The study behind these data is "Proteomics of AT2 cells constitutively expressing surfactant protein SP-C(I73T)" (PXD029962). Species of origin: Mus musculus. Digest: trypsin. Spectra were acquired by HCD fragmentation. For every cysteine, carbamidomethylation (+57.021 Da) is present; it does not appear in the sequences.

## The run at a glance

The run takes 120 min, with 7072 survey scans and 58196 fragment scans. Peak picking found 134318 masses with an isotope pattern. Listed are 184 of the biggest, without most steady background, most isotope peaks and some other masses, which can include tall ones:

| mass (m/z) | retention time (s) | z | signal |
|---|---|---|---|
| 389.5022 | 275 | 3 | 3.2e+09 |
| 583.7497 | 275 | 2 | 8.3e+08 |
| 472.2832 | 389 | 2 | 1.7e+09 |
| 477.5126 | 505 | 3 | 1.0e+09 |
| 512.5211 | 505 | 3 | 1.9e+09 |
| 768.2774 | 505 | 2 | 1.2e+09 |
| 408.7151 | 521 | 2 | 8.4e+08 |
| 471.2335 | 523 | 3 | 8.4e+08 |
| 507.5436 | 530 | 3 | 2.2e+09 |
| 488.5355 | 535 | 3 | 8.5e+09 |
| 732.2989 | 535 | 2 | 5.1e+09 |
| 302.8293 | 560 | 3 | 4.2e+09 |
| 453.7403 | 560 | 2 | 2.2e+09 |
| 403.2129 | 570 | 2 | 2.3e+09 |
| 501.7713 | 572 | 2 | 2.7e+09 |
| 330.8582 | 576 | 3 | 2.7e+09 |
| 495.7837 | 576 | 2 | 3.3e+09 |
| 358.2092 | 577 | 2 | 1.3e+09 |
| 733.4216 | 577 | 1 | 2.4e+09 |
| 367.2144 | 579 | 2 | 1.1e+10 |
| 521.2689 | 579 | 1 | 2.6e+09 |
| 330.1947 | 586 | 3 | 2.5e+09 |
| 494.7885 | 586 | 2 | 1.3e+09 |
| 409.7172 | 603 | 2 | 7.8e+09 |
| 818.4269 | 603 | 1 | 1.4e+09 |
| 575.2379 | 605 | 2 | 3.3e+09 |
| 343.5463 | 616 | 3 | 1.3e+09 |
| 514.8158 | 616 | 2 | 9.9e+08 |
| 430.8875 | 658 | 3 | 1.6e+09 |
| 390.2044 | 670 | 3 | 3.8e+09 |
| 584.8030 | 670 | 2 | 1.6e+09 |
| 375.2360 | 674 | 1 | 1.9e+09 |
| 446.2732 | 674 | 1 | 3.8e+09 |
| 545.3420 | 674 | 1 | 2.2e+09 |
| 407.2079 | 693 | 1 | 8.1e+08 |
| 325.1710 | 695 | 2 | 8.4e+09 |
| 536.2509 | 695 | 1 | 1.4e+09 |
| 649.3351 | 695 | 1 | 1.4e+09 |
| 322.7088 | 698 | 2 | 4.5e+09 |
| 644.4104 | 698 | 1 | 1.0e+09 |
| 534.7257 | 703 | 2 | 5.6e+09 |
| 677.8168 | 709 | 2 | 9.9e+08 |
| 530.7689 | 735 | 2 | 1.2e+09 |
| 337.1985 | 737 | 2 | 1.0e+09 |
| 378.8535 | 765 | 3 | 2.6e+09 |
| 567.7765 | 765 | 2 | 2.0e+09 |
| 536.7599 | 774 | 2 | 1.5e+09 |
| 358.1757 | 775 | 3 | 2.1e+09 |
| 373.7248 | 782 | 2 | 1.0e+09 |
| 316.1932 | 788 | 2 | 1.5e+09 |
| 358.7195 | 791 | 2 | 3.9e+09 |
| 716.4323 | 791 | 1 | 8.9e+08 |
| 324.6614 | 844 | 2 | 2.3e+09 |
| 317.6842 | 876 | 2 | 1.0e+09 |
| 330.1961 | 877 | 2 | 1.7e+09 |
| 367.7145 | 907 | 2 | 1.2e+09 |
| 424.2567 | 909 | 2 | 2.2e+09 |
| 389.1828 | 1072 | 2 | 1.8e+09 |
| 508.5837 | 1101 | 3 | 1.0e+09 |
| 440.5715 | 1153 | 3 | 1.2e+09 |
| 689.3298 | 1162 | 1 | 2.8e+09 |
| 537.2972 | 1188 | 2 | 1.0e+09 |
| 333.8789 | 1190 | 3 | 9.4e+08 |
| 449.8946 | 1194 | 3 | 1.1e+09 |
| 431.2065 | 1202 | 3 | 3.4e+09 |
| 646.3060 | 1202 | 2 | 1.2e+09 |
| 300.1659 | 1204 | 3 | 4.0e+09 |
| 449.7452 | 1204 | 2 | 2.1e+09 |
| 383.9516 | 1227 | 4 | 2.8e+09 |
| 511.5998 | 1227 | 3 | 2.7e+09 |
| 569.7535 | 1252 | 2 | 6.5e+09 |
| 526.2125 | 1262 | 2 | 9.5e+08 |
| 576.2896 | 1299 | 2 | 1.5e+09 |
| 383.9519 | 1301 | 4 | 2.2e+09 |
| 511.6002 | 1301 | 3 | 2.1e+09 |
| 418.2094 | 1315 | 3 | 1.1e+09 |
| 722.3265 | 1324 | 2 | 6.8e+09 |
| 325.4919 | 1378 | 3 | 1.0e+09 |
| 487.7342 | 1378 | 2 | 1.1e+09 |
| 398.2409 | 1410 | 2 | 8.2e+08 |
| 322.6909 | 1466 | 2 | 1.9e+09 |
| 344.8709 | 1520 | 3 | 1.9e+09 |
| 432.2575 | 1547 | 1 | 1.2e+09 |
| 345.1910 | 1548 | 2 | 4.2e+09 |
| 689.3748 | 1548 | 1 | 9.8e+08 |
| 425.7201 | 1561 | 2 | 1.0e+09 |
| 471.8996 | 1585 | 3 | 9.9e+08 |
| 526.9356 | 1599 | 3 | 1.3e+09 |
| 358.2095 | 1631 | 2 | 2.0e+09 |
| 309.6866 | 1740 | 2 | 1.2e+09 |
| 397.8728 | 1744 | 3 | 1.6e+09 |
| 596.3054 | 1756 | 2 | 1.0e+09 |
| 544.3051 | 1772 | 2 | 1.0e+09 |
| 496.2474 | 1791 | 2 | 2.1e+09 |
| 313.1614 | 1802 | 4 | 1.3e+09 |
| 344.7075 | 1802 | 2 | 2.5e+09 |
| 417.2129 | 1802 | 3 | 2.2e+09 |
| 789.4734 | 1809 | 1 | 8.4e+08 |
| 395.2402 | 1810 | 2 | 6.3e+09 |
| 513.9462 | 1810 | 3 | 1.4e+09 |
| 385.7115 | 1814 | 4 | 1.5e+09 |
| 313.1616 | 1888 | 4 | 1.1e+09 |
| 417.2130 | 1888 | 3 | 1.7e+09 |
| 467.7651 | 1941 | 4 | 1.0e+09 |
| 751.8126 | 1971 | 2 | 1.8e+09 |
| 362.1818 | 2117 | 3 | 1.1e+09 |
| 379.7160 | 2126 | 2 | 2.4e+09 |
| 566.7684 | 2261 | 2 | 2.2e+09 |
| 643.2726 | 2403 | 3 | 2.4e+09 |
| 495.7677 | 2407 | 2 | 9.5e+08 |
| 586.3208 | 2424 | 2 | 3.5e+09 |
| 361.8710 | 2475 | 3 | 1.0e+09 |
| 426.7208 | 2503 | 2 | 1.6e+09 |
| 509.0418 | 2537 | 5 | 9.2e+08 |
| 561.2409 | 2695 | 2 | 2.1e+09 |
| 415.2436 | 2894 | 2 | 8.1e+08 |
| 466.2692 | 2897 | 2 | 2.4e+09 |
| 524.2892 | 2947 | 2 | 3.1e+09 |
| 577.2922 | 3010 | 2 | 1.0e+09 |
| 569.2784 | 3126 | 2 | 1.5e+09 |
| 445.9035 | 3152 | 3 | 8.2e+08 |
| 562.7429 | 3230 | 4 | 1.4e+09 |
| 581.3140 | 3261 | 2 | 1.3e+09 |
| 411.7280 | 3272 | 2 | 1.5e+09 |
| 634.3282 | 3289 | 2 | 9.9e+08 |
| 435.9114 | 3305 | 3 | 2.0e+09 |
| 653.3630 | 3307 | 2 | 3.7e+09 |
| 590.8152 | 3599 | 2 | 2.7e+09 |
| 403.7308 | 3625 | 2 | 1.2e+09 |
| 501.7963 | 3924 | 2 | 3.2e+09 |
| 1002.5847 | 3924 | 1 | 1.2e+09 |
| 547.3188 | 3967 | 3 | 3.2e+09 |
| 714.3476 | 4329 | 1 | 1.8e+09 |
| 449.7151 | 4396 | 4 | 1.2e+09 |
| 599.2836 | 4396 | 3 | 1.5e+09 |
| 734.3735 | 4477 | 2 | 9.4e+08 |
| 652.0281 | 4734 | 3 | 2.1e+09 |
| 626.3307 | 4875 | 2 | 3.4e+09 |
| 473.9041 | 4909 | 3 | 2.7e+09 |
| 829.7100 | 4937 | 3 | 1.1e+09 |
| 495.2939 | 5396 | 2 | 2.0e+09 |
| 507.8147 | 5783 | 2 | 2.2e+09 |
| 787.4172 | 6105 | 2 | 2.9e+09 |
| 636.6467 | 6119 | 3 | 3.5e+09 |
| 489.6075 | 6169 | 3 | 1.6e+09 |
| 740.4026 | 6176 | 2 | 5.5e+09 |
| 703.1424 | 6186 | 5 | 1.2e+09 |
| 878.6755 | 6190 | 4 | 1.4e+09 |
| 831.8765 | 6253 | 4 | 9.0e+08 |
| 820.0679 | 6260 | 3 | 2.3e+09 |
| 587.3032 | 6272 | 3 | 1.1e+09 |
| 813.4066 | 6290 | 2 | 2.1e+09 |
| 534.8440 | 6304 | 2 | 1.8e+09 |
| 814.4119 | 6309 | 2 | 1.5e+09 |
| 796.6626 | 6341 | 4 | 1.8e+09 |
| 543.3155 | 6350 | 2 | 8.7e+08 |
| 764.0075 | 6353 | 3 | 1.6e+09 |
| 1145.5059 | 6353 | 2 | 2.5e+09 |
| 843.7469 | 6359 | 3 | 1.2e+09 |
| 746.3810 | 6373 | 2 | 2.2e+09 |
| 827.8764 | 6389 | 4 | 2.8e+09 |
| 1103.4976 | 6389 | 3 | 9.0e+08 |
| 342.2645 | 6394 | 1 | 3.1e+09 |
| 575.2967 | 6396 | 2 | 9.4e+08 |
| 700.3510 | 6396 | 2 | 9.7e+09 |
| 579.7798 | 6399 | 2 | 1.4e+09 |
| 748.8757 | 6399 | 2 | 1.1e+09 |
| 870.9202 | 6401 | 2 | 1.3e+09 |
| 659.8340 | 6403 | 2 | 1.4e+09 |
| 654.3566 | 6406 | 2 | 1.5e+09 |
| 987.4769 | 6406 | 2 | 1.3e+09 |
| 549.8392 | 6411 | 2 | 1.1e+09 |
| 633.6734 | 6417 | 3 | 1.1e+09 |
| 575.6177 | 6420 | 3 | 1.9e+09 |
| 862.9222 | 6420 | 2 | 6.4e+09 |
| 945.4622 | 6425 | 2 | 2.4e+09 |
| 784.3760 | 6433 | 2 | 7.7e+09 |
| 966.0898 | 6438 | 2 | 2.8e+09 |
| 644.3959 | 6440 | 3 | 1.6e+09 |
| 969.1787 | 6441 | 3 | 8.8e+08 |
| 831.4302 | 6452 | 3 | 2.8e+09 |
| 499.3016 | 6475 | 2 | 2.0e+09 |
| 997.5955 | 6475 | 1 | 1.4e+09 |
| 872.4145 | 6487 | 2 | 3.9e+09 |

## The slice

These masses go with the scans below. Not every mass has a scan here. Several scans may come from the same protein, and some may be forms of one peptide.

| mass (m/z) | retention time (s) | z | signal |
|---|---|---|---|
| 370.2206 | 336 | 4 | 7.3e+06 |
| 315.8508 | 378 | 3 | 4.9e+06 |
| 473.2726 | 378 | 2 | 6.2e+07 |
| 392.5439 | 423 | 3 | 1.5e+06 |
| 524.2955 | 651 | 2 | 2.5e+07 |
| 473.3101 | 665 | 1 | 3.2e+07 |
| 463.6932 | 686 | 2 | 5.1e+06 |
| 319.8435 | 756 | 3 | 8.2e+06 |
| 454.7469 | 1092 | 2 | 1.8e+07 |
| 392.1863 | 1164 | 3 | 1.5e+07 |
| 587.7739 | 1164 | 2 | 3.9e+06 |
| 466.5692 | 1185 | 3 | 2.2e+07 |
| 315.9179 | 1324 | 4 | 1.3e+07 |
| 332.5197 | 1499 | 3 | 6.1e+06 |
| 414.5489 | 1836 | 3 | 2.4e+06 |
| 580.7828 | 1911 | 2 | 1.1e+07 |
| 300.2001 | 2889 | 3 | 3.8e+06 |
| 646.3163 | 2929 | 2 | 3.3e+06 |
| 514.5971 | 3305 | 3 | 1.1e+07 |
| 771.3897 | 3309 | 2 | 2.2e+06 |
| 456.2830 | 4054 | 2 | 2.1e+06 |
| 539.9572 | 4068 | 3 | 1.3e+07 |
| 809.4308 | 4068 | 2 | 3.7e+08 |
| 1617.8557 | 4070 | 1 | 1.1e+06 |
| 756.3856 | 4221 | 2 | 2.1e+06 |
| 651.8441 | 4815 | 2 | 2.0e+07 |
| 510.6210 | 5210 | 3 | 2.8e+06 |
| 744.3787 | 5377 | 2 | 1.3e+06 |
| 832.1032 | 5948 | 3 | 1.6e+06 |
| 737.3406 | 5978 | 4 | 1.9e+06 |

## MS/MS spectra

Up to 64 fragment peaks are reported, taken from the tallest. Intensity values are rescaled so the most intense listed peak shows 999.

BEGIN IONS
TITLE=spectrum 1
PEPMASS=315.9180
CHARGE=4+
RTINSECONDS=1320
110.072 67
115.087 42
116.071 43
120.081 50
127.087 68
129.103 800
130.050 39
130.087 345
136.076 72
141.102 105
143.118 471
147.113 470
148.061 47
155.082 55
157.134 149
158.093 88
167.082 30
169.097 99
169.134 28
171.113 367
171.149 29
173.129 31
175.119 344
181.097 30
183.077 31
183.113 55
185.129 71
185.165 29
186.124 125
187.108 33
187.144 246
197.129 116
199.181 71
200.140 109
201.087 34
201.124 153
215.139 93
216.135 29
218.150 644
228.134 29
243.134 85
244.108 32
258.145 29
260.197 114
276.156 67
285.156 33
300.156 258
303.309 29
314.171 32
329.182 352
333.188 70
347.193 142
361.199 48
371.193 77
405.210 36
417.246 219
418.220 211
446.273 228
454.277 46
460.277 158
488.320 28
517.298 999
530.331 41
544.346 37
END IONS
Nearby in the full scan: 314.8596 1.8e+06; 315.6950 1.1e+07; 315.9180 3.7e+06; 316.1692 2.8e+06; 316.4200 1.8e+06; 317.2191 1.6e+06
Matched peaks: none
Shortlist: unassigned

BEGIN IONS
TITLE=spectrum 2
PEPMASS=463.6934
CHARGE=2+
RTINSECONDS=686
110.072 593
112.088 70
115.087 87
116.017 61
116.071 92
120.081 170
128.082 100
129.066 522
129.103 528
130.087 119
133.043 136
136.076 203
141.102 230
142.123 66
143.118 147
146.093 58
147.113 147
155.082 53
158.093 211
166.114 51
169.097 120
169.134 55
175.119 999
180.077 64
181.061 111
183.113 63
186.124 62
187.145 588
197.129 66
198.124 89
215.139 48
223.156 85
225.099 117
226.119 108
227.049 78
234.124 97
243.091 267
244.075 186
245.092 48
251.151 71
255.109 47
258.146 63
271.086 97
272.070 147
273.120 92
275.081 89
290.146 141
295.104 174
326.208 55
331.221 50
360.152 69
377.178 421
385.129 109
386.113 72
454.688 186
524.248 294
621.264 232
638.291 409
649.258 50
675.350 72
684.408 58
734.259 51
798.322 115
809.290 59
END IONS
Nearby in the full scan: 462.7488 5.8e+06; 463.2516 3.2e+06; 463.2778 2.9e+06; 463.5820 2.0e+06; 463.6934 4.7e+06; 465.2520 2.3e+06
Matched peaks: 175.119 [y1 +R], 290.146 [y2 +D], 377.178 [y3 +S], 524.248 [y4 +F], 638.291 [y5 +N], 798.322 [y6 +C], 158.093 [y1-NH3], 273.120 [y2-NH3], 360.152 [y3-NH3], 621.264 [y5-NH3], 271.086 [b2-H2O], 272.070 [b2-NH3], 385.129 [b3-H2O], 386.113 [b3-NH3], 734.259 [b6-H2O], 454.688 [p-H2O^2], 112.088 [imm(R-NH3)], 120.081 [imm(F)], 133.043 [imm(C(cam))]
Shortlist:
1. QCNFSDR (99%)
Source protein: Dynein axonemal intermediate chain 2 (Dnai2, A2AC93)

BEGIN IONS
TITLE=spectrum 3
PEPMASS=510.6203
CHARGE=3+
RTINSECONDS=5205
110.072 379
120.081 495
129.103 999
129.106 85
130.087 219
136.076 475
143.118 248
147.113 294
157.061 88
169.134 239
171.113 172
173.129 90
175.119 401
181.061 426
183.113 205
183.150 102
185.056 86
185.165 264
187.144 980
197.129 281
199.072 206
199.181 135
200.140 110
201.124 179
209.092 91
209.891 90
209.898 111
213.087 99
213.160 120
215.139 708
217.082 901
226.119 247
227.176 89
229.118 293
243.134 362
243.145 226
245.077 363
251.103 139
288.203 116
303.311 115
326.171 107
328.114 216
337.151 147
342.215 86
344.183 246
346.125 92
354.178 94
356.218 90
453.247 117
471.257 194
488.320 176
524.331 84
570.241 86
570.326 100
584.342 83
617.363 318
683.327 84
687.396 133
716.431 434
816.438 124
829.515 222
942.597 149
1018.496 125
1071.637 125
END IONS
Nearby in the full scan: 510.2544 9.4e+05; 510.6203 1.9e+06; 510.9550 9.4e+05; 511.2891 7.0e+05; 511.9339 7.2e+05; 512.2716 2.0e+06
Matched peaks: 147.113 [y1 +K], 488.320 [y4 +NKV], 617.363 [y5 +E], 716.431 [y6 +V], 829.515 [y7 +I], 942.597 [y8 +I], 1071.637 [y9 +E], 245.077 [b2 +DE], 346.125 [b3 +T], 129.103 [y1-H2O], 130.087 [y1-NH3], 328.114 [b3-H2O], 570.241 [b5-H2O], 683.327 [b6-H2O], 217.082 [a2], 326.171 [int. ETI-H2O], 342.215 [int. NKV], 344.183 [int. ETI], 356.218 [int. IEI], 471.257 [int. VENK]
Shortlist:
1. DETIEIIVENKVK (99%)
Source protein: Resistin-like alpha (Retnla, Q9EP95)

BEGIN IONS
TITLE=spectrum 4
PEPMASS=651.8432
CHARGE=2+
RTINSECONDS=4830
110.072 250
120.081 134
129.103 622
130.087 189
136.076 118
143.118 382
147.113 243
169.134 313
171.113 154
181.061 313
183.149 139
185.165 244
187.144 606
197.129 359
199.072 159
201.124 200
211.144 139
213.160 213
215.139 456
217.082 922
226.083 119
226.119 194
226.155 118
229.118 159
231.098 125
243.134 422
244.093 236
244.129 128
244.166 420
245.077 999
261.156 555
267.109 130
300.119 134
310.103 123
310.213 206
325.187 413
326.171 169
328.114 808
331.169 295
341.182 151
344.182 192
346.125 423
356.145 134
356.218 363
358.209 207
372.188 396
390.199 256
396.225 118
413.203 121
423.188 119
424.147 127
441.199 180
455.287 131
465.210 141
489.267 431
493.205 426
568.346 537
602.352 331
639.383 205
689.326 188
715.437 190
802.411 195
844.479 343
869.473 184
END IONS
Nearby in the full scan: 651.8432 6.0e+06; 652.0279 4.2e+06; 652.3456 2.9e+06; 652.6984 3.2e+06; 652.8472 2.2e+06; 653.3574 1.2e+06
Compared with scan 3, the neutral mass is about 227.17 Da lighter. Shared peaks include scan 3's b2, b3 and y1. Moved by the same mass: scan 3's y4 to 261.156 (y2 here), y5 to 390.199 (y3 here), y6 to 489.267 (y4 here), y7 to 602.352 (y5 here), y8 to 715.437 (y6 here).
Matched peaks: 147.113 [y1 +K], 261.156 [y2 +N], 390.199 [y3 +E], 489.267 [y4 +V], 602.352 [y5 +I], 715.437 [y6 +I], 844.479 [y7 +E], 245.077 [b2 +DE], 346.125 [b3 +T], 129.103 [y1-H2O], 130.087 [y1-NH3], 244.129 [y2-NH3], 372.188 [y3-H2O], 328.114 [b3-H2O], 441.199 [b4-H2O], 217.082 [a2], 326.171 [int. ETI-H2O], 344.182 [int. ETI], 356.218 [int. IEI], 455.287 [int. EIIV]
Shortlist:
1. DETIEIIVENK (99%)
Source protein: Resistin-like alpha (Retnla, Q9EP95)

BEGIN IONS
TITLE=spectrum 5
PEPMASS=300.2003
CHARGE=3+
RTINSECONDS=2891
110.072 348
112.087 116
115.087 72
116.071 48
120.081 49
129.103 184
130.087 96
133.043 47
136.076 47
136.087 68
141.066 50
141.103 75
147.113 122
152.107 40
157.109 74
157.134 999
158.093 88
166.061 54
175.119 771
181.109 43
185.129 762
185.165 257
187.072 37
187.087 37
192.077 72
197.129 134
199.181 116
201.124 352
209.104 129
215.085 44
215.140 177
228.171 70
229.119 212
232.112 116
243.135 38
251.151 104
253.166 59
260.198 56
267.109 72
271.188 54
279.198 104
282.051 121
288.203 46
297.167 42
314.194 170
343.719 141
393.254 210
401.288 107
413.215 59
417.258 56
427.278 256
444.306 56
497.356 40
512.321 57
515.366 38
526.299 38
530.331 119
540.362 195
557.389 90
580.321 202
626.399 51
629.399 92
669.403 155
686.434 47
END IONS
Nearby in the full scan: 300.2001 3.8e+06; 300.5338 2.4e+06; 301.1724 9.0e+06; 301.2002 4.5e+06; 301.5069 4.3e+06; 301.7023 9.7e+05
Matched peaks: 175.119 [y1 +R], 444.306 [y3 +LR], 557.389 [y4 +L], 279.198 [y4^2], 686.434 [y5 +E], 343.719 [y5^2], 393.254 [y6^2 +V], 157.109 [y1-H2O], 158.093 [y1-NH3], 314.194 [y2-NH3], 427.278 [y3-NH3], 540.362 [y4-NH3], 669.403 [y5-NH3], 185.165 [a2], 512.321 [int. ELLR], 112.087 [imm(R-NH3)]
Shortlist:
1. LVELLRR (99%)
Source protein: Lon protease homolog, mitochondrial (Lonp1, Q8CGK3)

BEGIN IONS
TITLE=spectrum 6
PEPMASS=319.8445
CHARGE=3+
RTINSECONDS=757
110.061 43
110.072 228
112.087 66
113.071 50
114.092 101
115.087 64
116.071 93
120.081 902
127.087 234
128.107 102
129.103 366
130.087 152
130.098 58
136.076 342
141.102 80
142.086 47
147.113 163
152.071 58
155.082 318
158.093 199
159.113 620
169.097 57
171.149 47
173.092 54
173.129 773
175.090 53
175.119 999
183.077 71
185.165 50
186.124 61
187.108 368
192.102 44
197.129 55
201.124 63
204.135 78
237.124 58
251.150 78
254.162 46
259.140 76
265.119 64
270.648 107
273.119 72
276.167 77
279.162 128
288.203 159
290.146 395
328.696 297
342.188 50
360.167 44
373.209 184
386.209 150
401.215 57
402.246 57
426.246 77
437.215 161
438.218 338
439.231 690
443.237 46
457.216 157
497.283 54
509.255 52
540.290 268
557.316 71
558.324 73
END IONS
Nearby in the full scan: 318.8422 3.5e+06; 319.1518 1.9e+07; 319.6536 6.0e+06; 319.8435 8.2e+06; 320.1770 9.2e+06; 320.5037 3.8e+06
Matched peaks: 175.119 [y1 +R], 557.316 [y4 +PRE], 279.162 [y4^2], 328.696 [y5^2 +V], 386.209 [y6^2 +D], 187.108 [b2 +SV], 158.093 [y1-NH3], 443.237 [y3-NH3], 540.290 [y4-NH3], 270.648 [y4-NH3^2], 169.097 [b2-H2O], 159.113 [a2], 112.087 [imm(R-NH3)]
Shortlist:
1. SVDVPRER (95%)
Source protein: Isoamyl acetate-hydrolyzing esterase 1 homolog (Iah1, Q9DB29)

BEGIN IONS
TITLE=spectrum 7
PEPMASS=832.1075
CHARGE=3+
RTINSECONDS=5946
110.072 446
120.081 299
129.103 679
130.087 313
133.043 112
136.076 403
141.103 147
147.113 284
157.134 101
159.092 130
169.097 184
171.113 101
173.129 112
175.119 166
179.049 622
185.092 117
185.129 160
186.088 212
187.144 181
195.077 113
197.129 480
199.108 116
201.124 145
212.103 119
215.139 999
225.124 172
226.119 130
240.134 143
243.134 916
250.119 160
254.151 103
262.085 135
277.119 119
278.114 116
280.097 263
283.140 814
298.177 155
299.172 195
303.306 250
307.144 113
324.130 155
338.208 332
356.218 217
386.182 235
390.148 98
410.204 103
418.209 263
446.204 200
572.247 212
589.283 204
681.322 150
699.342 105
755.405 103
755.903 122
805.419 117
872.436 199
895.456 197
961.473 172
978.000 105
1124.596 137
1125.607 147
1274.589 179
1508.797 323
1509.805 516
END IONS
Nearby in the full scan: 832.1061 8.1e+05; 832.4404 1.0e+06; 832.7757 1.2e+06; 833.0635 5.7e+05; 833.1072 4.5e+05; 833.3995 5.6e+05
Matched peaks: 147.113 [y1 +K], 681.322 [y6], 895.456 [y8 +TL], 1124.596 [y10 +TK], 1508.797 [y14], 243.134 [b2 +EL], 356.218 [b3 +L], 129.103 [y1-H2O], 130.087 [y1-NH3], 225.124 [b2-H2O], 338.208 [b3-H2O], 805.419 [b8-H2O], 215.139 [a2], 283.140 [int. ANP], 299.172 [int. LAN], 446.204 [int. PANY], 133.043 [imm(C(cam))], 136.076 [imm(Y)], 1125.607 [y10 isotope], 1509.805 [y14 isotope]
Shortlist:
1. ELLANPANYPSTVTKTLSCTSVK (90%)
Source protein: Resistin-like alpha (Retnla, Q9EP95)

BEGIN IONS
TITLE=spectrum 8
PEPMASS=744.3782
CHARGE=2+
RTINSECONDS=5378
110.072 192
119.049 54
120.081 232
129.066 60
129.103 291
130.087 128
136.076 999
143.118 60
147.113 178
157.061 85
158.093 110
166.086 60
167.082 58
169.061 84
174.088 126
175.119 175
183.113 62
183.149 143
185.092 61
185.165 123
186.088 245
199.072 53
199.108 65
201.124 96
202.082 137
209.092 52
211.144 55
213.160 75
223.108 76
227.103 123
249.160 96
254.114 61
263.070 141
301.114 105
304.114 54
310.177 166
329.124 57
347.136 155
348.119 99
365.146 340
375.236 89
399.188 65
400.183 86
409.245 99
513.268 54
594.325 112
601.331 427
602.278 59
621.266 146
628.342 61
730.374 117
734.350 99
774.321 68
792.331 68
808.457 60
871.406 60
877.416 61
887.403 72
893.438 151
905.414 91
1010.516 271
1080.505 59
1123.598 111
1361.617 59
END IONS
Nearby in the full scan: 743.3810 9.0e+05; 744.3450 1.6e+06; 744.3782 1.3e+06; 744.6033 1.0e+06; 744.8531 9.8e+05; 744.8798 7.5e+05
Matched peaks: 147.113 [y1 +K], 310.177 [y2 +Y], 409.245 [y3 +V], 594.325 [y5 +GQ], 808.457 [y7 +TL], 1010.516 [y9 +SD], 1123.598 [y10 +I], 202.082 [b2 +NS], 365.146 [b3 +Y], 129.103 [y1-H2O], 130.087 [y1-NH3], 347.136 [b3-H2O], 348.119 [b3-NH3], 174.088 [a2], 304.114 [int. SDT], 136.076 [imm(Y)]
Shortlist:
1. NSYISDTLGQVYK (99%)
Source protein: Sterile alpha motif domain-containing protein 9-like (Samd9l, Q69Z37)

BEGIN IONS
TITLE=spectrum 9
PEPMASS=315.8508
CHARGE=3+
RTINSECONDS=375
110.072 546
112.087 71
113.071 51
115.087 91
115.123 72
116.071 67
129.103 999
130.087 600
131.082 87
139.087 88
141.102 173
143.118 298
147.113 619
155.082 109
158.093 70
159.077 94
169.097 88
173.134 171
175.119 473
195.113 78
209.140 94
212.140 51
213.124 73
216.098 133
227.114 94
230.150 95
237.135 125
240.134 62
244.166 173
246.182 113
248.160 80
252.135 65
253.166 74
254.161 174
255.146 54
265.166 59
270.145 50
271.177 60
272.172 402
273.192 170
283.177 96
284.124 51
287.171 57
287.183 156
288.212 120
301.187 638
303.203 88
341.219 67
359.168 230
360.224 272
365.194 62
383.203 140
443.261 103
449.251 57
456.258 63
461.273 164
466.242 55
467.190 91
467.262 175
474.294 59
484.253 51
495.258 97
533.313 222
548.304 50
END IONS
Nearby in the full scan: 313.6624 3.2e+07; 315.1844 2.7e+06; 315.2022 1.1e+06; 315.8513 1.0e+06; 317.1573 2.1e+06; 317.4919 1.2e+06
Matched peaks: 147.113 [y1 +K], 246.182 [y2 +V], 303.203 [y3 +G], 360.224 [y4 +G], 461.273 [y5 +T], 548.304 [y6 +S], 230.150 [b2 +K(me)S], 301.187 [b3 +A], 129.103 [y1-H2O], 130.087 [y1-NH3], 443.261 [y5-H2O], 212.140 [b2-H2O], 213.124 [b2-NH3], 283.177 [b3-H2O], 467.262 [b5-H2O], 115.123 [a1], 273.192 [a3], 216.098 [int. TGG]
Shortlist:
1. K(me)SAPSTGGVK (90%)
Source protein: Histone H3.3 (H3-3a, P84244) (or a close relative)

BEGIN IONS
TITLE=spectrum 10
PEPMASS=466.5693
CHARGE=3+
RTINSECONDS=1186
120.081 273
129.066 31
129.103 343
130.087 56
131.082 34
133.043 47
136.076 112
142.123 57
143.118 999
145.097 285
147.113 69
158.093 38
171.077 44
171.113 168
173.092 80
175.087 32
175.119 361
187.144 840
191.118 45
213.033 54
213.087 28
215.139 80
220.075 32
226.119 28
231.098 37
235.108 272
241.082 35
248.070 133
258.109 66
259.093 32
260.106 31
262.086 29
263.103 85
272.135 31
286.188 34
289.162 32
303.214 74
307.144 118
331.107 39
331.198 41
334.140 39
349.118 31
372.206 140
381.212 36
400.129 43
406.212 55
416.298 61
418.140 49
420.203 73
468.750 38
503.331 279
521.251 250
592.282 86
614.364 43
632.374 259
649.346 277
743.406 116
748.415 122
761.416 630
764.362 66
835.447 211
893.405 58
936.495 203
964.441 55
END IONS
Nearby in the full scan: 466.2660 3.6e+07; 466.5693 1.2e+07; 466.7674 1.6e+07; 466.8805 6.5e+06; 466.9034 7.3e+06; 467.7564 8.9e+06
Matched peaks: 175.119 [y1 +R], 289.162 [y2 +N], 420.203 [y3 +M], 521.251 [y4 +T], 649.346 [y5 +K], 748.415 [y6 +V], 835.447 [y7 +S], 936.495 [y8 +T], 468.750 [y8^2], 592.282 [y10^2 +SC], 215.139 [b2 +TL], 158.093 [y1-NH3], 272.135 [y2-NH3], 187.144 [a2], 331.107 [int. SCT-H2O], 349.118 [int. SCT], 133.043 [imm(C(cam))]
Shortlist:
1. TLSCTSVKTMNR (99%)
Source protein: Resistin-like alpha (Retnla, Q9EP95)

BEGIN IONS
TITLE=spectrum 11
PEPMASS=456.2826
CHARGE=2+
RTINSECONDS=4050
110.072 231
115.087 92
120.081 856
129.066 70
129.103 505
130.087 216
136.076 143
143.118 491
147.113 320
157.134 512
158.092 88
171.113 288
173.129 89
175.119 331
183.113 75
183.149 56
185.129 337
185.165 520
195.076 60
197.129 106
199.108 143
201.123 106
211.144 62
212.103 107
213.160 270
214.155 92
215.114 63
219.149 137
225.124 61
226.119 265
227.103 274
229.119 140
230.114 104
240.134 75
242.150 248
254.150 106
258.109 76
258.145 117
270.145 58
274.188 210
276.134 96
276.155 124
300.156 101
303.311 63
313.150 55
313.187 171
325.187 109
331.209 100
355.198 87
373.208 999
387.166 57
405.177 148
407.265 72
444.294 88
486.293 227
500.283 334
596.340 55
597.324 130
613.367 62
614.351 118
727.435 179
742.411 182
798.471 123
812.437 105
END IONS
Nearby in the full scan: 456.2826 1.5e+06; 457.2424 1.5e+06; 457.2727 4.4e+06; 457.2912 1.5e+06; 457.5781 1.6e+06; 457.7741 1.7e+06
Matched peaks: 147.113 [y1 +K], 276.155 [y2 +E], 373.208 [y3 +P], 486.293 [y4 +L], 614.351 [y5 +Q], 727.435 [y6 +I], 798.471 [y7 +A], 185.129 [b2 +LA], 129.103 [y1-H2O], 130.087 [y1-NH3], 258.145 [y2-H2O], 355.198 [y3-H2O], 596.340 [y5-H2O], 597.324 [y5-NH3], 157.134 [a2], 313.187 [int. AIQ]
Shortlist:
1. LAIQLPEK (99%)
Source protein: Intraflagellar transport protein 122 homolog (Ift122, Q6NWV3)

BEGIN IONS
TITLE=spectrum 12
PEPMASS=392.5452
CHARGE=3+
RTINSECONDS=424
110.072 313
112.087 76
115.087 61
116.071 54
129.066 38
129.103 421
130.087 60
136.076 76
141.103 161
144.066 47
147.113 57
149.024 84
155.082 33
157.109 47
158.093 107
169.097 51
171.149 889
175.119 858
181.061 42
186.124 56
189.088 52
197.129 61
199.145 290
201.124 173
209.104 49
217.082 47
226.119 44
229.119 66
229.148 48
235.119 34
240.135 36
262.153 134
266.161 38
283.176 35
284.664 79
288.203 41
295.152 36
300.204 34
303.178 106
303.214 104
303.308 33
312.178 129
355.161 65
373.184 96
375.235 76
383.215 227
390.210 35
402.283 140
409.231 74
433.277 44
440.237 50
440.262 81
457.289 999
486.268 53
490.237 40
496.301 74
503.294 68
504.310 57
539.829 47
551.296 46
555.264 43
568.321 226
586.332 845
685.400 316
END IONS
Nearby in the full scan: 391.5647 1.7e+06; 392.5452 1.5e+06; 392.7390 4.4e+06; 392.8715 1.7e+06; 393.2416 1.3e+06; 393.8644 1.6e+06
Matched peaks: 175.119 [y1 +R], 288.203 [y2 +L], 375.235 [y3 +S], 503.294 [y4 +Q], 373.184 [b3 +RTD], 157.109 [y1-H2O], 158.093 [y1-NH3], 486.268 [y4-NH3], 112.087 [imm(R-NH3)]
Shortlist:
1. RTDKGDQSLR (90%)
Source protein: Tumor-associated calcium signal transducer 2 (Tacstd2, Q8BGV3)

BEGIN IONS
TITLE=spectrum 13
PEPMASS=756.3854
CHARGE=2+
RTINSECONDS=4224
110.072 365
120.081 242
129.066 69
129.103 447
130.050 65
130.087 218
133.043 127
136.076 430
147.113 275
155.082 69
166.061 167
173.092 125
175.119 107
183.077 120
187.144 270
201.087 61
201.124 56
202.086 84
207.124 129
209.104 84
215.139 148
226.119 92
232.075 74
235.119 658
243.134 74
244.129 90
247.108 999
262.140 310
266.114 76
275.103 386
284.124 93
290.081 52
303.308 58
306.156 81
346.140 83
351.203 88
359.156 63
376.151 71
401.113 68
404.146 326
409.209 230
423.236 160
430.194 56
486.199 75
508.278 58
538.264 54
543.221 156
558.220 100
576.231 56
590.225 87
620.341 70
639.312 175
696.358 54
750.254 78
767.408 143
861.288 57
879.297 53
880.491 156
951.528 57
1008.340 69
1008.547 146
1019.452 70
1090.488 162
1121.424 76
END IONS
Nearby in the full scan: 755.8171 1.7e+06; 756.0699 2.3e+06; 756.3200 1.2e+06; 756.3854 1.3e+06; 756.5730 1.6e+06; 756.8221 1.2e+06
Matched peaks: 175.119 [y1 +R], 423.236 [y3 +FT], 538.264 [y4 +D], 639.312 [y5 +T], 767.408 [y6 +K], 880.491 [y7 +L], 951.528 [y8 +A], 1008.547 [y9 +G], 275.103 [b2 +(pyro)-QY], 346.140 [b3 +A], 486.199 [b5-H2O], 543.221 [b6-H2O], 247.108 [a2], 120.081 [imm(F)], 136.076 [imm(Y)]
Shortlist:
1. (pyro)-QYAGTGALKTDFTR (90%)
Source protein: Phosphatidylinositol-3-phosphatase SAC1 (Sacm1l, Q9EP69)

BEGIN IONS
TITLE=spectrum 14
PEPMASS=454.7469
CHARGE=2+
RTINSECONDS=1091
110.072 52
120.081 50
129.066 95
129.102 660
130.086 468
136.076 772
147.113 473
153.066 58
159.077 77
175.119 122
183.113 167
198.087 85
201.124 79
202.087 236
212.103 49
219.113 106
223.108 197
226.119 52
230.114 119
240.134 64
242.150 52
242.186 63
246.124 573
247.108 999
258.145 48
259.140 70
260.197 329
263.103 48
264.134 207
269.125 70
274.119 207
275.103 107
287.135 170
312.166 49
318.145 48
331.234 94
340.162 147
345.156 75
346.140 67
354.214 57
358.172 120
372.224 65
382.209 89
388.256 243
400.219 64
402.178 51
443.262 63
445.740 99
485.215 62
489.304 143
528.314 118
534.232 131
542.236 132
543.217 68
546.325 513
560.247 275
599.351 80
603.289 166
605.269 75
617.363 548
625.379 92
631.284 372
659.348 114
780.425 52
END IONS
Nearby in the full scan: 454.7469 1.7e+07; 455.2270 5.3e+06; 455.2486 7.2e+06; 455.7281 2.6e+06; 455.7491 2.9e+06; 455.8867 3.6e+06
Matched peaks: 147.113 [y1 +K], 260.197 [y2 +L], 331.234 [y3 +A], 388.256 [y4 +G], 489.304 [y5 +T], 546.325 [y6 +G], 617.363 [y7 +A], 780.425 [y8 +Y], 129.102 [y1-H2O], 130.086 [y1-NH3], 242.186 [y2-H2O], 528.314 [y6-H2O], 599.351 [y7-H2O], 274.119 [b2-H2O], 275.103 [b2-NH3], 345.156 [b3-H2O], 346.140 [b3-NH3], 402.178 [b4-H2O], 560.247 [b6-H2O], 631.284 [b7-H2O], 264.134 [a2], 445.740 [p-H2O^2], 129.066 [int. AG], 159.077 [int. GT], 212.103 [int. AGT-H2O], 230.114 [int. AGT], 242.150 [int. GAL], 287.135 [int. AGTG], 136.076 [imm(Y)]
Shortlist:
1. QYAGTGALK (99%)
Source protein: Phosphatidylinositol-3-phosphatase SAC1 (Sacm1l, Q9EP69)

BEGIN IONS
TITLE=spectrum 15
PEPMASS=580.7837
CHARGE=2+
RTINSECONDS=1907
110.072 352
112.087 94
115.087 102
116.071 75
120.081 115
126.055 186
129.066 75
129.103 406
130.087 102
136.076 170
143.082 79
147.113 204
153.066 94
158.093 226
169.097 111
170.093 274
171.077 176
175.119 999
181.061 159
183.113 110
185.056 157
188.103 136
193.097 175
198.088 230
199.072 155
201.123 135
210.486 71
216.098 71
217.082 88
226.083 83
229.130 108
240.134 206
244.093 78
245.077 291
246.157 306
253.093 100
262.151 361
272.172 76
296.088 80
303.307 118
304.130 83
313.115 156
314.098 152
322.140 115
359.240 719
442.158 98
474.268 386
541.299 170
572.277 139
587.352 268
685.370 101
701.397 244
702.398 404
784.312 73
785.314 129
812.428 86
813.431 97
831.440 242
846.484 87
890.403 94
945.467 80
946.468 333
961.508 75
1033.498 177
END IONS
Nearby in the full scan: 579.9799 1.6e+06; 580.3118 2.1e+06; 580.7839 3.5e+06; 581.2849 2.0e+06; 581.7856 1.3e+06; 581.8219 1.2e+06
Matched peaks: 175.119 [y1 +R], 246.157 [y2 +A], 359.240 [y3 +L], 474.268 [y4 +D], 587.352 [y5 +L], 701.397 [y6 +N], 945.467 [y8 +DE], 216.098 [b2 +QS], 158.093 [y1-NH3], 229.130 [y2-NH3], 812.428 [y7-H2O], 198.088 [b2-H2O], 199.072 [b2-NH3], 313.115 [b3-H2O], 314.098 [b3-NH3], 442.158 [b4-H2O], 784.312 [b7-H2O], 188.103 [a2], 112.087 [imm(R-NH3)]
Shortlist:
1. QSDENLDLAR (99%)
Source protein: Lon protease homolog, mitochondrial (Lonp1, Q8CGK3)

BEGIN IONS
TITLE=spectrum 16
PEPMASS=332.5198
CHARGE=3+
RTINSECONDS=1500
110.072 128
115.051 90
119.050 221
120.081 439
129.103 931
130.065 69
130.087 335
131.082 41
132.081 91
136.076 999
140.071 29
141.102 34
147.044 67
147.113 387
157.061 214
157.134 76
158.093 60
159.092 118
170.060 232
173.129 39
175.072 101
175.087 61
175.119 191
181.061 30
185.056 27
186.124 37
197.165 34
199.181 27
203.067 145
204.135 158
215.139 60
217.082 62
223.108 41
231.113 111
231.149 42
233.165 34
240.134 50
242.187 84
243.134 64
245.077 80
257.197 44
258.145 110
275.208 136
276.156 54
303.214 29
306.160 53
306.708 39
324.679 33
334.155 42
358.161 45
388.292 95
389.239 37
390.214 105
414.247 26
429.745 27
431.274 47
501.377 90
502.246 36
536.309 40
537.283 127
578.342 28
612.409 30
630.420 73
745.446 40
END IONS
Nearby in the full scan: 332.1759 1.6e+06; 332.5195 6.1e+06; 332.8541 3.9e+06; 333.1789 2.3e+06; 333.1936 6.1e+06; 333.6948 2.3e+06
Matched peaks: 147.113 [y1 +K], 275.208 [y2 +K], 388.292 [y3 +L], 501.377 [y4 +L], 630.420 [y5 +E], 745.446 [y6 +D], 129.103 [y1-H2O], 130.087 [y1-NH3], 257.197 [y2-H2O], 612.409 [y5-H2O], 306.708 [y5-H2O^2], 223.108 [a2], 358.161 [int. DEL], 136.076 [imm(Y)]
Shortlist:
1. YSDELLKK (99%)
Source protein: Queuosine 5'-phosphate N-glycosylase/hydrolase (QNG1, G3X8U3)

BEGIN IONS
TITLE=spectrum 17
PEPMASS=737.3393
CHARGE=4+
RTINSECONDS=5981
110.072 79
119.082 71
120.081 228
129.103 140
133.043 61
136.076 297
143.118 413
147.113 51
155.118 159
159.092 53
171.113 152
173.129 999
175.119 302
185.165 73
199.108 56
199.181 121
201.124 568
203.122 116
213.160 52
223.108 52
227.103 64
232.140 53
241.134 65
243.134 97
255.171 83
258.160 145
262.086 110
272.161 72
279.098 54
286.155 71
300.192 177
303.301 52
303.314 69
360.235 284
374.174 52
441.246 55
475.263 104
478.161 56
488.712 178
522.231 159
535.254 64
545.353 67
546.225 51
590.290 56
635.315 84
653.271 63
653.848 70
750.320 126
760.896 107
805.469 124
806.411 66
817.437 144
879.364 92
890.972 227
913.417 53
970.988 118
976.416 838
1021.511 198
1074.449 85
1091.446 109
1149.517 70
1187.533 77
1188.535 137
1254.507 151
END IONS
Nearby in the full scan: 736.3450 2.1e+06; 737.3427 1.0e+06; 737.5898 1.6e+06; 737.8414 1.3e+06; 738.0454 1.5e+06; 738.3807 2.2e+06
Matched peaks: 175.119 [y1 +R], 232.140 [y2 +G], 360.235 [y3 +K], 475.263 [y4 +D], 159.092 [y4^3], 590.290 [y5 +D], 750.320 [y6 +C], 879.364 [y7 +E], 976.416 [y8 +P], 488.712 [y8^2], 1091.446 [y9 +D], 546.225 [y9^2], 1254.507 [y10 +Y], 201.124 [b2 +SL], 300.192 [b3 +V], 173.129 [a2], 143.118 [int. GL-CO], 171.113 [int. GL], 185.165 [int. LV-CO], 199.108 [int. PE-CO], 213.160 [int. LV], 227.103 [int. PE], 279.098 [int. YD], 522.231 [int. PSEHA], 635.315 [int. PSEHAI], 110.072 [imm(H)], 133.043 [imm(C(cam))], 136.076 [imm(Y)]
Shortlist:
1. SLVMPSEHAILDNDGLYDPECDDKGR (90%)
Source protein: Tumor-associated calcium signal transducer 2 (Tacstd2, Q8BGV3)

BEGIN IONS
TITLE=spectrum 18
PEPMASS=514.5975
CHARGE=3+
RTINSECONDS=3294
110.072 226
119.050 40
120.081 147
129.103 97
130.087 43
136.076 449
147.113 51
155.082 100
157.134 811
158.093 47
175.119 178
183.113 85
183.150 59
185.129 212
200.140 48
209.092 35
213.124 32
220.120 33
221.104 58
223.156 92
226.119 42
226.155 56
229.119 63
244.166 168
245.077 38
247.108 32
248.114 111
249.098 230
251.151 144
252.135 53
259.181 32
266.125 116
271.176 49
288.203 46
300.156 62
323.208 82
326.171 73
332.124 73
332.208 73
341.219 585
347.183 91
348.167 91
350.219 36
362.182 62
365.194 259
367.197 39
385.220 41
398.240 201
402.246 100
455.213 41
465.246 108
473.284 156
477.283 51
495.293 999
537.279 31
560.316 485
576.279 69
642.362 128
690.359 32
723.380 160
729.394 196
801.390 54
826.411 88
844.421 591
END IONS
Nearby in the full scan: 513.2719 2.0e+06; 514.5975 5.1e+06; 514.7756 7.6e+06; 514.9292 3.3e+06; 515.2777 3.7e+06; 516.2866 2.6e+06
Matched peaks: 175.119 [y1 +R], 288.203 [y2 +L], 402.246 [y3 +N], 473.284 [y4 +A], 560.316 [y5 +S], 723.380 [y6 +Y], 266.125 [b2 +QH], 365.194 [b3 +V], 690.359 [b6 +PLD], 158.093 [y1-NH3], 271.176 [y2-NH3], 385.220 [y3-NH3], 248.114 [b2-H2O], 249.098 [b2-NH3], 347.183 [b3-H2O], 348.167 [b3-NH3], 801.390 [b7-H2O], 326.171 [int. PLD], 455.213 [int. PLDE], 110.072 [imm(H)], 136.076 [imm(Y)]
Shortlist:
1. QHVPLDEYSANLR (99%)
Source protein: Isoamyl acetate-hydrolyzing esterase 1 homolog (Iah1, Q9DB29)
Further peaks fit a co-eluting peptide: ALDSFPGPPK/2 at m/z 514.78, with 147.113 [y1], 185.129 [b2], 244.166 [y2], 300.156 [b3], 341.219 [y3], 398.240 [y4], 495.293 [y5], 642.362 [y6], 729.394 [y7], 844.421 [y8]

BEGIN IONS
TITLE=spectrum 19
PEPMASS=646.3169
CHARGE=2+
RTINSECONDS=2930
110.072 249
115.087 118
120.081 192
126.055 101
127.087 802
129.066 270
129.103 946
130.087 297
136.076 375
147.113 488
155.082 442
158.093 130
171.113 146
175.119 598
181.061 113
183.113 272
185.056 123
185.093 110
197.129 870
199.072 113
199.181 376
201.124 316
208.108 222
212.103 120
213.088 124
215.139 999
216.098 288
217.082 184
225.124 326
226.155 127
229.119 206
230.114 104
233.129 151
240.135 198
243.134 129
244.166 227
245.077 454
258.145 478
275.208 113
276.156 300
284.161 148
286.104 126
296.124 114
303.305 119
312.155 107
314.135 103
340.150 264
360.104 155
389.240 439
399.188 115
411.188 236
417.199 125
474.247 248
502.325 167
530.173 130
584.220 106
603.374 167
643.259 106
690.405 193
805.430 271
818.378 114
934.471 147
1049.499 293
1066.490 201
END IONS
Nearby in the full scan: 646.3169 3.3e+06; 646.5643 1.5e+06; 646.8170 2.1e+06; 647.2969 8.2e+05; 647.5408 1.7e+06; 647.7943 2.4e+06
Matched peaks: 147.113 [y1 +K], 276.156 [y2 +E], 389.240 [y3 +I], 502.325 [y4 +L], 603.374 [y5 +T], 690.405 [y6 +S], 805.430 [y7 +D], 934.471 [y8 +E], 1049.499 [y9 +D], 243.134 [b2 +EL], 129.103 [y1-H2O], 130.087 [y1-NH3], 258.145 [y2-H2O], 225.124 [b2-H2O], 340.150 [b3-H2O], 584.220 [b5-H2O], 215.139 [a2], 360.104 [int. DED], 417.199 [int. DSTL]
Shortlist:
1. ELDEDSTLIEK (99%)
Source protein: Sterile alpha motif domain-containing protein 9-like (Samd9l, Q69Z37)

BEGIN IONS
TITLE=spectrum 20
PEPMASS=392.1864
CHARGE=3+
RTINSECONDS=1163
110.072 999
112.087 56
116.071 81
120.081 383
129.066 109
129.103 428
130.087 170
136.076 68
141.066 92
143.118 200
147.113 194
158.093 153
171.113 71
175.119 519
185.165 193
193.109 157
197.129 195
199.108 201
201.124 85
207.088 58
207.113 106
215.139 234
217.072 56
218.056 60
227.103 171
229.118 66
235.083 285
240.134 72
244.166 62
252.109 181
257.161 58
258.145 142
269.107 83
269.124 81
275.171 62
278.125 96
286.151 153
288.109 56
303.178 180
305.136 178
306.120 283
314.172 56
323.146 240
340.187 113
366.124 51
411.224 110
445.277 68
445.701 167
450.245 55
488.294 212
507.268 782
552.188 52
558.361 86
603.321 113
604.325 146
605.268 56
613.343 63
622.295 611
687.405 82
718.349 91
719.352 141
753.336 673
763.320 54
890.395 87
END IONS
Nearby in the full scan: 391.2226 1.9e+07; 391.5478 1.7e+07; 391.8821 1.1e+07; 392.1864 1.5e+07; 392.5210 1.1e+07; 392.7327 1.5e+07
Matched peaks: 175.119 [y1 +R], 303.178 [y2 +Q], 450.245 [y3 +F], 507.268 [y4 +G], 622.295 [y5 +D], 753.336 [y6 +M], 890.395 [y7 +H], 445.701 [y7^2], 171.113 [b2 +VA], 158.093 [y1-NH3], 286.151 [y2-NH3], 605.268 [y5-NH3], 143.118 [a2], 257.161 [a3], 252.109 [int. NH], 269.107 [int. HM], 323.146 [int. ANH], 110.072 [imm(H)], 112.087 [imm(R-NH3)], 120.081 [imm(F)]
Shortlist:
1. VANHMDGFQR (99%)
Source protein: Phosphatidylinositol-3-phosphatase SAC1 (Sacm1l, Q9EP69)

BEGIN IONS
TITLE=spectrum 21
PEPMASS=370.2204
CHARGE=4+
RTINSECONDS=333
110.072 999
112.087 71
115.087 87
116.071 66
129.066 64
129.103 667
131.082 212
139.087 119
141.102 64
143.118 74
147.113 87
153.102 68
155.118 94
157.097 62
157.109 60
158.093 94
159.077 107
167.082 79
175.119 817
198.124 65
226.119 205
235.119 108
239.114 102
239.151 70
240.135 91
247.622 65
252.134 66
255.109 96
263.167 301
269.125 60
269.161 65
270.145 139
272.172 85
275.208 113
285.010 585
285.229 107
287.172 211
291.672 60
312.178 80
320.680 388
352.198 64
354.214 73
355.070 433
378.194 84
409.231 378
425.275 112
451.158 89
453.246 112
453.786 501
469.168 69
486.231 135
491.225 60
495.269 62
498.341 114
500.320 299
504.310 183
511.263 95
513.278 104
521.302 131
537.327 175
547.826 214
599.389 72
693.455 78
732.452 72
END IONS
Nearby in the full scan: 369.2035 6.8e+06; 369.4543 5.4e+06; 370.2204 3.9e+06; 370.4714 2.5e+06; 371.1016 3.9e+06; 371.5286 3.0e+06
Matched peaks: 175.119 [y1 +R], 312.178 [y2 +H], 409.231 [y3 +P], 537.327 [y4 +K], 693.455 [y5 +K(me2)], 425.275 [y7^2 +GV], 453.786 [y8^2 +G], 504.310 [y9^2 +T], 547.826 [y10^2 +S], 287.172 [b3 +KSA], 157.109 [y1-H2O], 158.093 [y1-NH3], 198.124 [b2-H2O], 269.161 [b3-H2O], 270.145 [b3-NH3], 453.246 [b5-H2O], 110.072 [imm(H)], 112.087 [imm(R-NH3)]
Shortlist:
1. KSAPSTGGVK(me2)KPHR (80%)
2. KSAPSTGGVKK(me2)PHR (5%)
Localization is not certain.
Source protein: Histone H3.3 (H3-3a, P84244) (or a close relative)

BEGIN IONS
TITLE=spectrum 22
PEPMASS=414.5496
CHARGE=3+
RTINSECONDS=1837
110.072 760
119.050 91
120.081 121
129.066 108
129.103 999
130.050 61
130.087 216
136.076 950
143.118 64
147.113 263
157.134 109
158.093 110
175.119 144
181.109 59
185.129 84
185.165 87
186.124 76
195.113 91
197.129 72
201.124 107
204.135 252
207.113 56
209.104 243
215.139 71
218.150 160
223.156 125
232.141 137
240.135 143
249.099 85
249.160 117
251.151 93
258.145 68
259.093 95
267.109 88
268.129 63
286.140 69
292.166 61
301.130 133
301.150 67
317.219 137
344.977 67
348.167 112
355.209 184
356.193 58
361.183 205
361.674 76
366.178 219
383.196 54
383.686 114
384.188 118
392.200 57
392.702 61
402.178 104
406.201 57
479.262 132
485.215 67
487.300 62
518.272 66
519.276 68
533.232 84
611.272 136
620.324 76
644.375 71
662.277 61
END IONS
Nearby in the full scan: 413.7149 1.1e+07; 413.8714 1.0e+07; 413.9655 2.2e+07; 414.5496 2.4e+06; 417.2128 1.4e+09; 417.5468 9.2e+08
Matched peaks: none
Shortlist: unknown

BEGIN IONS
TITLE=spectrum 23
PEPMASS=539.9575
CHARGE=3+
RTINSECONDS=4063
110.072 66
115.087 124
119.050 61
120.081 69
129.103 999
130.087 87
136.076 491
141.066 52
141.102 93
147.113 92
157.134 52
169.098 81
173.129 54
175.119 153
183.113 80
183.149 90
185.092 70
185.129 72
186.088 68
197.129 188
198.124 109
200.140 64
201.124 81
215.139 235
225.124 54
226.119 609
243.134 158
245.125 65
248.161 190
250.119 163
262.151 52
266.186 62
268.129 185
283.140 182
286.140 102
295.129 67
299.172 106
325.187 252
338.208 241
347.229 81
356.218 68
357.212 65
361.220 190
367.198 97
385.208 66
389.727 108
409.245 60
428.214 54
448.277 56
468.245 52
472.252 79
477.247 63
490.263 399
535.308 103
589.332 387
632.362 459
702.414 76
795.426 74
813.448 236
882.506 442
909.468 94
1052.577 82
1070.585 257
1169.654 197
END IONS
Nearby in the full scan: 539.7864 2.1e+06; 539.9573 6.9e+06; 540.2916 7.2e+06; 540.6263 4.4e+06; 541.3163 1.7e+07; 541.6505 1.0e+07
Relative to scan 7, the neutral mass is about 876.45 Da lighter. Recurring here: scan 7's b2, b3 and y1. Shifted by that mass: scan 7's y14 to 632.362 (y6 here).
Matched peaks: 147.113 [y1 +K], 248.161 [y2 +T], 347.229 [y3 +V], 448.277 [y4 +T], 535.308 [y5 +S], 632.362 [y6 +P], 795.426 [y7 +Y], 909.468 [y8 +N], 243.134 [b2 +EL], 356.218 [b3 +L], 129.103 [y1-H2O], 130.087 [y1-NH3], 225.124 [b2-H2O], 338.208 [b3-H2O], 409.245 [b4-H2O], 215.139 [a2], 268.129 [int. PST-H2O], 283.140 [int. ANP], 286.140 [int. PST], 299.172 [int. LAN], 385.208 [int. PSTV], 136.076 [imm(Y)]
Shortlist:
1. ELLANPANYPSTVTK (99%)
Source protein: Resistin-like alpha (Retnla, Q9EP95)

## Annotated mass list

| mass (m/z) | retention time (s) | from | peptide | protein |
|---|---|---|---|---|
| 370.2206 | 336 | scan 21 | KSAPSTGGVK(me2)KPHR (site uncertain) | H3-3a (or a close relative) |
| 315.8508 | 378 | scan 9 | K(me)SAPSTGGVK | H3-3a (or a close relative) |
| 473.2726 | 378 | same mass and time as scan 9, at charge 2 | K(me)SAPSTGGVK | H3-3a (or a close relative) |
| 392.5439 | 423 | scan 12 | RTDKGDQSLR | Tacstd2 |
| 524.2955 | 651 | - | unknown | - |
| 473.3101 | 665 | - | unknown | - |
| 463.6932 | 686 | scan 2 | QCNFSDR | Dnai2 |
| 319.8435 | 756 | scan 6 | SVDVPRER | Iah1 |
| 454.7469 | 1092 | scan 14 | QYAGTGALK | Sacm1l |
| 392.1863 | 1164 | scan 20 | VANHMDGFQR | Sacm1l |
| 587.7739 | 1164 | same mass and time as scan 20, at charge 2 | VANHMDGFQR | Sacm1l |
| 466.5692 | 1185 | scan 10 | TLSCTSVKTMNR | Retnla |
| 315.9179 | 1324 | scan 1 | unknown | - |
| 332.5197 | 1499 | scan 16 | YSDELLKK | QNG1 |
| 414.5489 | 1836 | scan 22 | unknown | - |
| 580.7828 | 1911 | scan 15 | QSDENLDLAR | Lonp1 |
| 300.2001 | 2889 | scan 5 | LVELLRR | Lonp1 |
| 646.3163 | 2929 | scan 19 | ELDEDSTLIEK | Samd9l |
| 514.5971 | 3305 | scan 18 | QHVPLDEYSANLR | Iah1 |
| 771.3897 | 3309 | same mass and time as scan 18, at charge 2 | QHVPLDEYSANLR | Iah1 |
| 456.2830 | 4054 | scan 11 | LAIQLPEK | Ift122 |
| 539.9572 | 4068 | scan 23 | ELLANPANYPSTVTK | Retnla |
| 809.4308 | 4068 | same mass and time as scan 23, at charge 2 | ELLANPANYPSTVTK | Retnla |
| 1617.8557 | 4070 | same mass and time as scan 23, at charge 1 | ELLANPANYPSTVTK | Retnla |
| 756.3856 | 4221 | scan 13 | (pyro)-QYAGTGALKTDFTR | Sacm1l |
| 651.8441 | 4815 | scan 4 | DETIEIIVENK | Retnla |
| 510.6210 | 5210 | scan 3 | DETIEIIVENKVK | Retnla |
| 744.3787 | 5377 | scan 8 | NSYISDTLGQVYK | Samd9l |
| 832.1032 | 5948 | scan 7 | ELLANPANYPSTVTKTLSCTSVK | Retnla |
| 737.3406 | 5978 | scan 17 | SLVMPSEHAILDNDGLYDPECDDKGR | Tacstd2 |

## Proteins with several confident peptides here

- Scans 3, 4, 7, 10 and 23: 5 peptides of Resistin-like alpha (Retnla, Q9EP95). These scans cover residues 24-63 of its 111 residues.
- Scans 5 and 15: 2 peptides of Lon protease homolog, mitochondrial (Lonp1, Q8CGK3). These scans cover residues 137-143 and 462-471 of its 949 residues.
- Scans 6 and 18: 2 peptides of Isoamyl acetate-hydrolyzing esterase 1 homolog (Iah1, Q9DB29). These scans cover residues 100-112 and 120-127 of its 249 residues.
- Scans 8 and 19: 2 peptides of Sterile alpha motif domain-containing protein 9-like (Samd9l, Q69Z37). These scans cover residues 1107-1119 and 1417-1427 of its 1561 residues.
- Scans 9 and 21: 2 peptides of Histone H3.3 (H3-3a, P84244). These scans cover residues 28-41 of its 136 residues. Each could also come from a close relative.
- Scans 12 and 17: 2 peptides of Tumor-associated calcium signal transducer 2 (Tacstd2, Q8BGV3). These scans cover residues 82-107 and 129-138 of its 317 residues.
- Scans 13, 14 and 20: 3 peptides of Phosphatidylinositol-3-phosphatase SAC1 (Sacm1l, Q9EP69). These scans cover residues 281-290 and 448-461 of its 587 residues.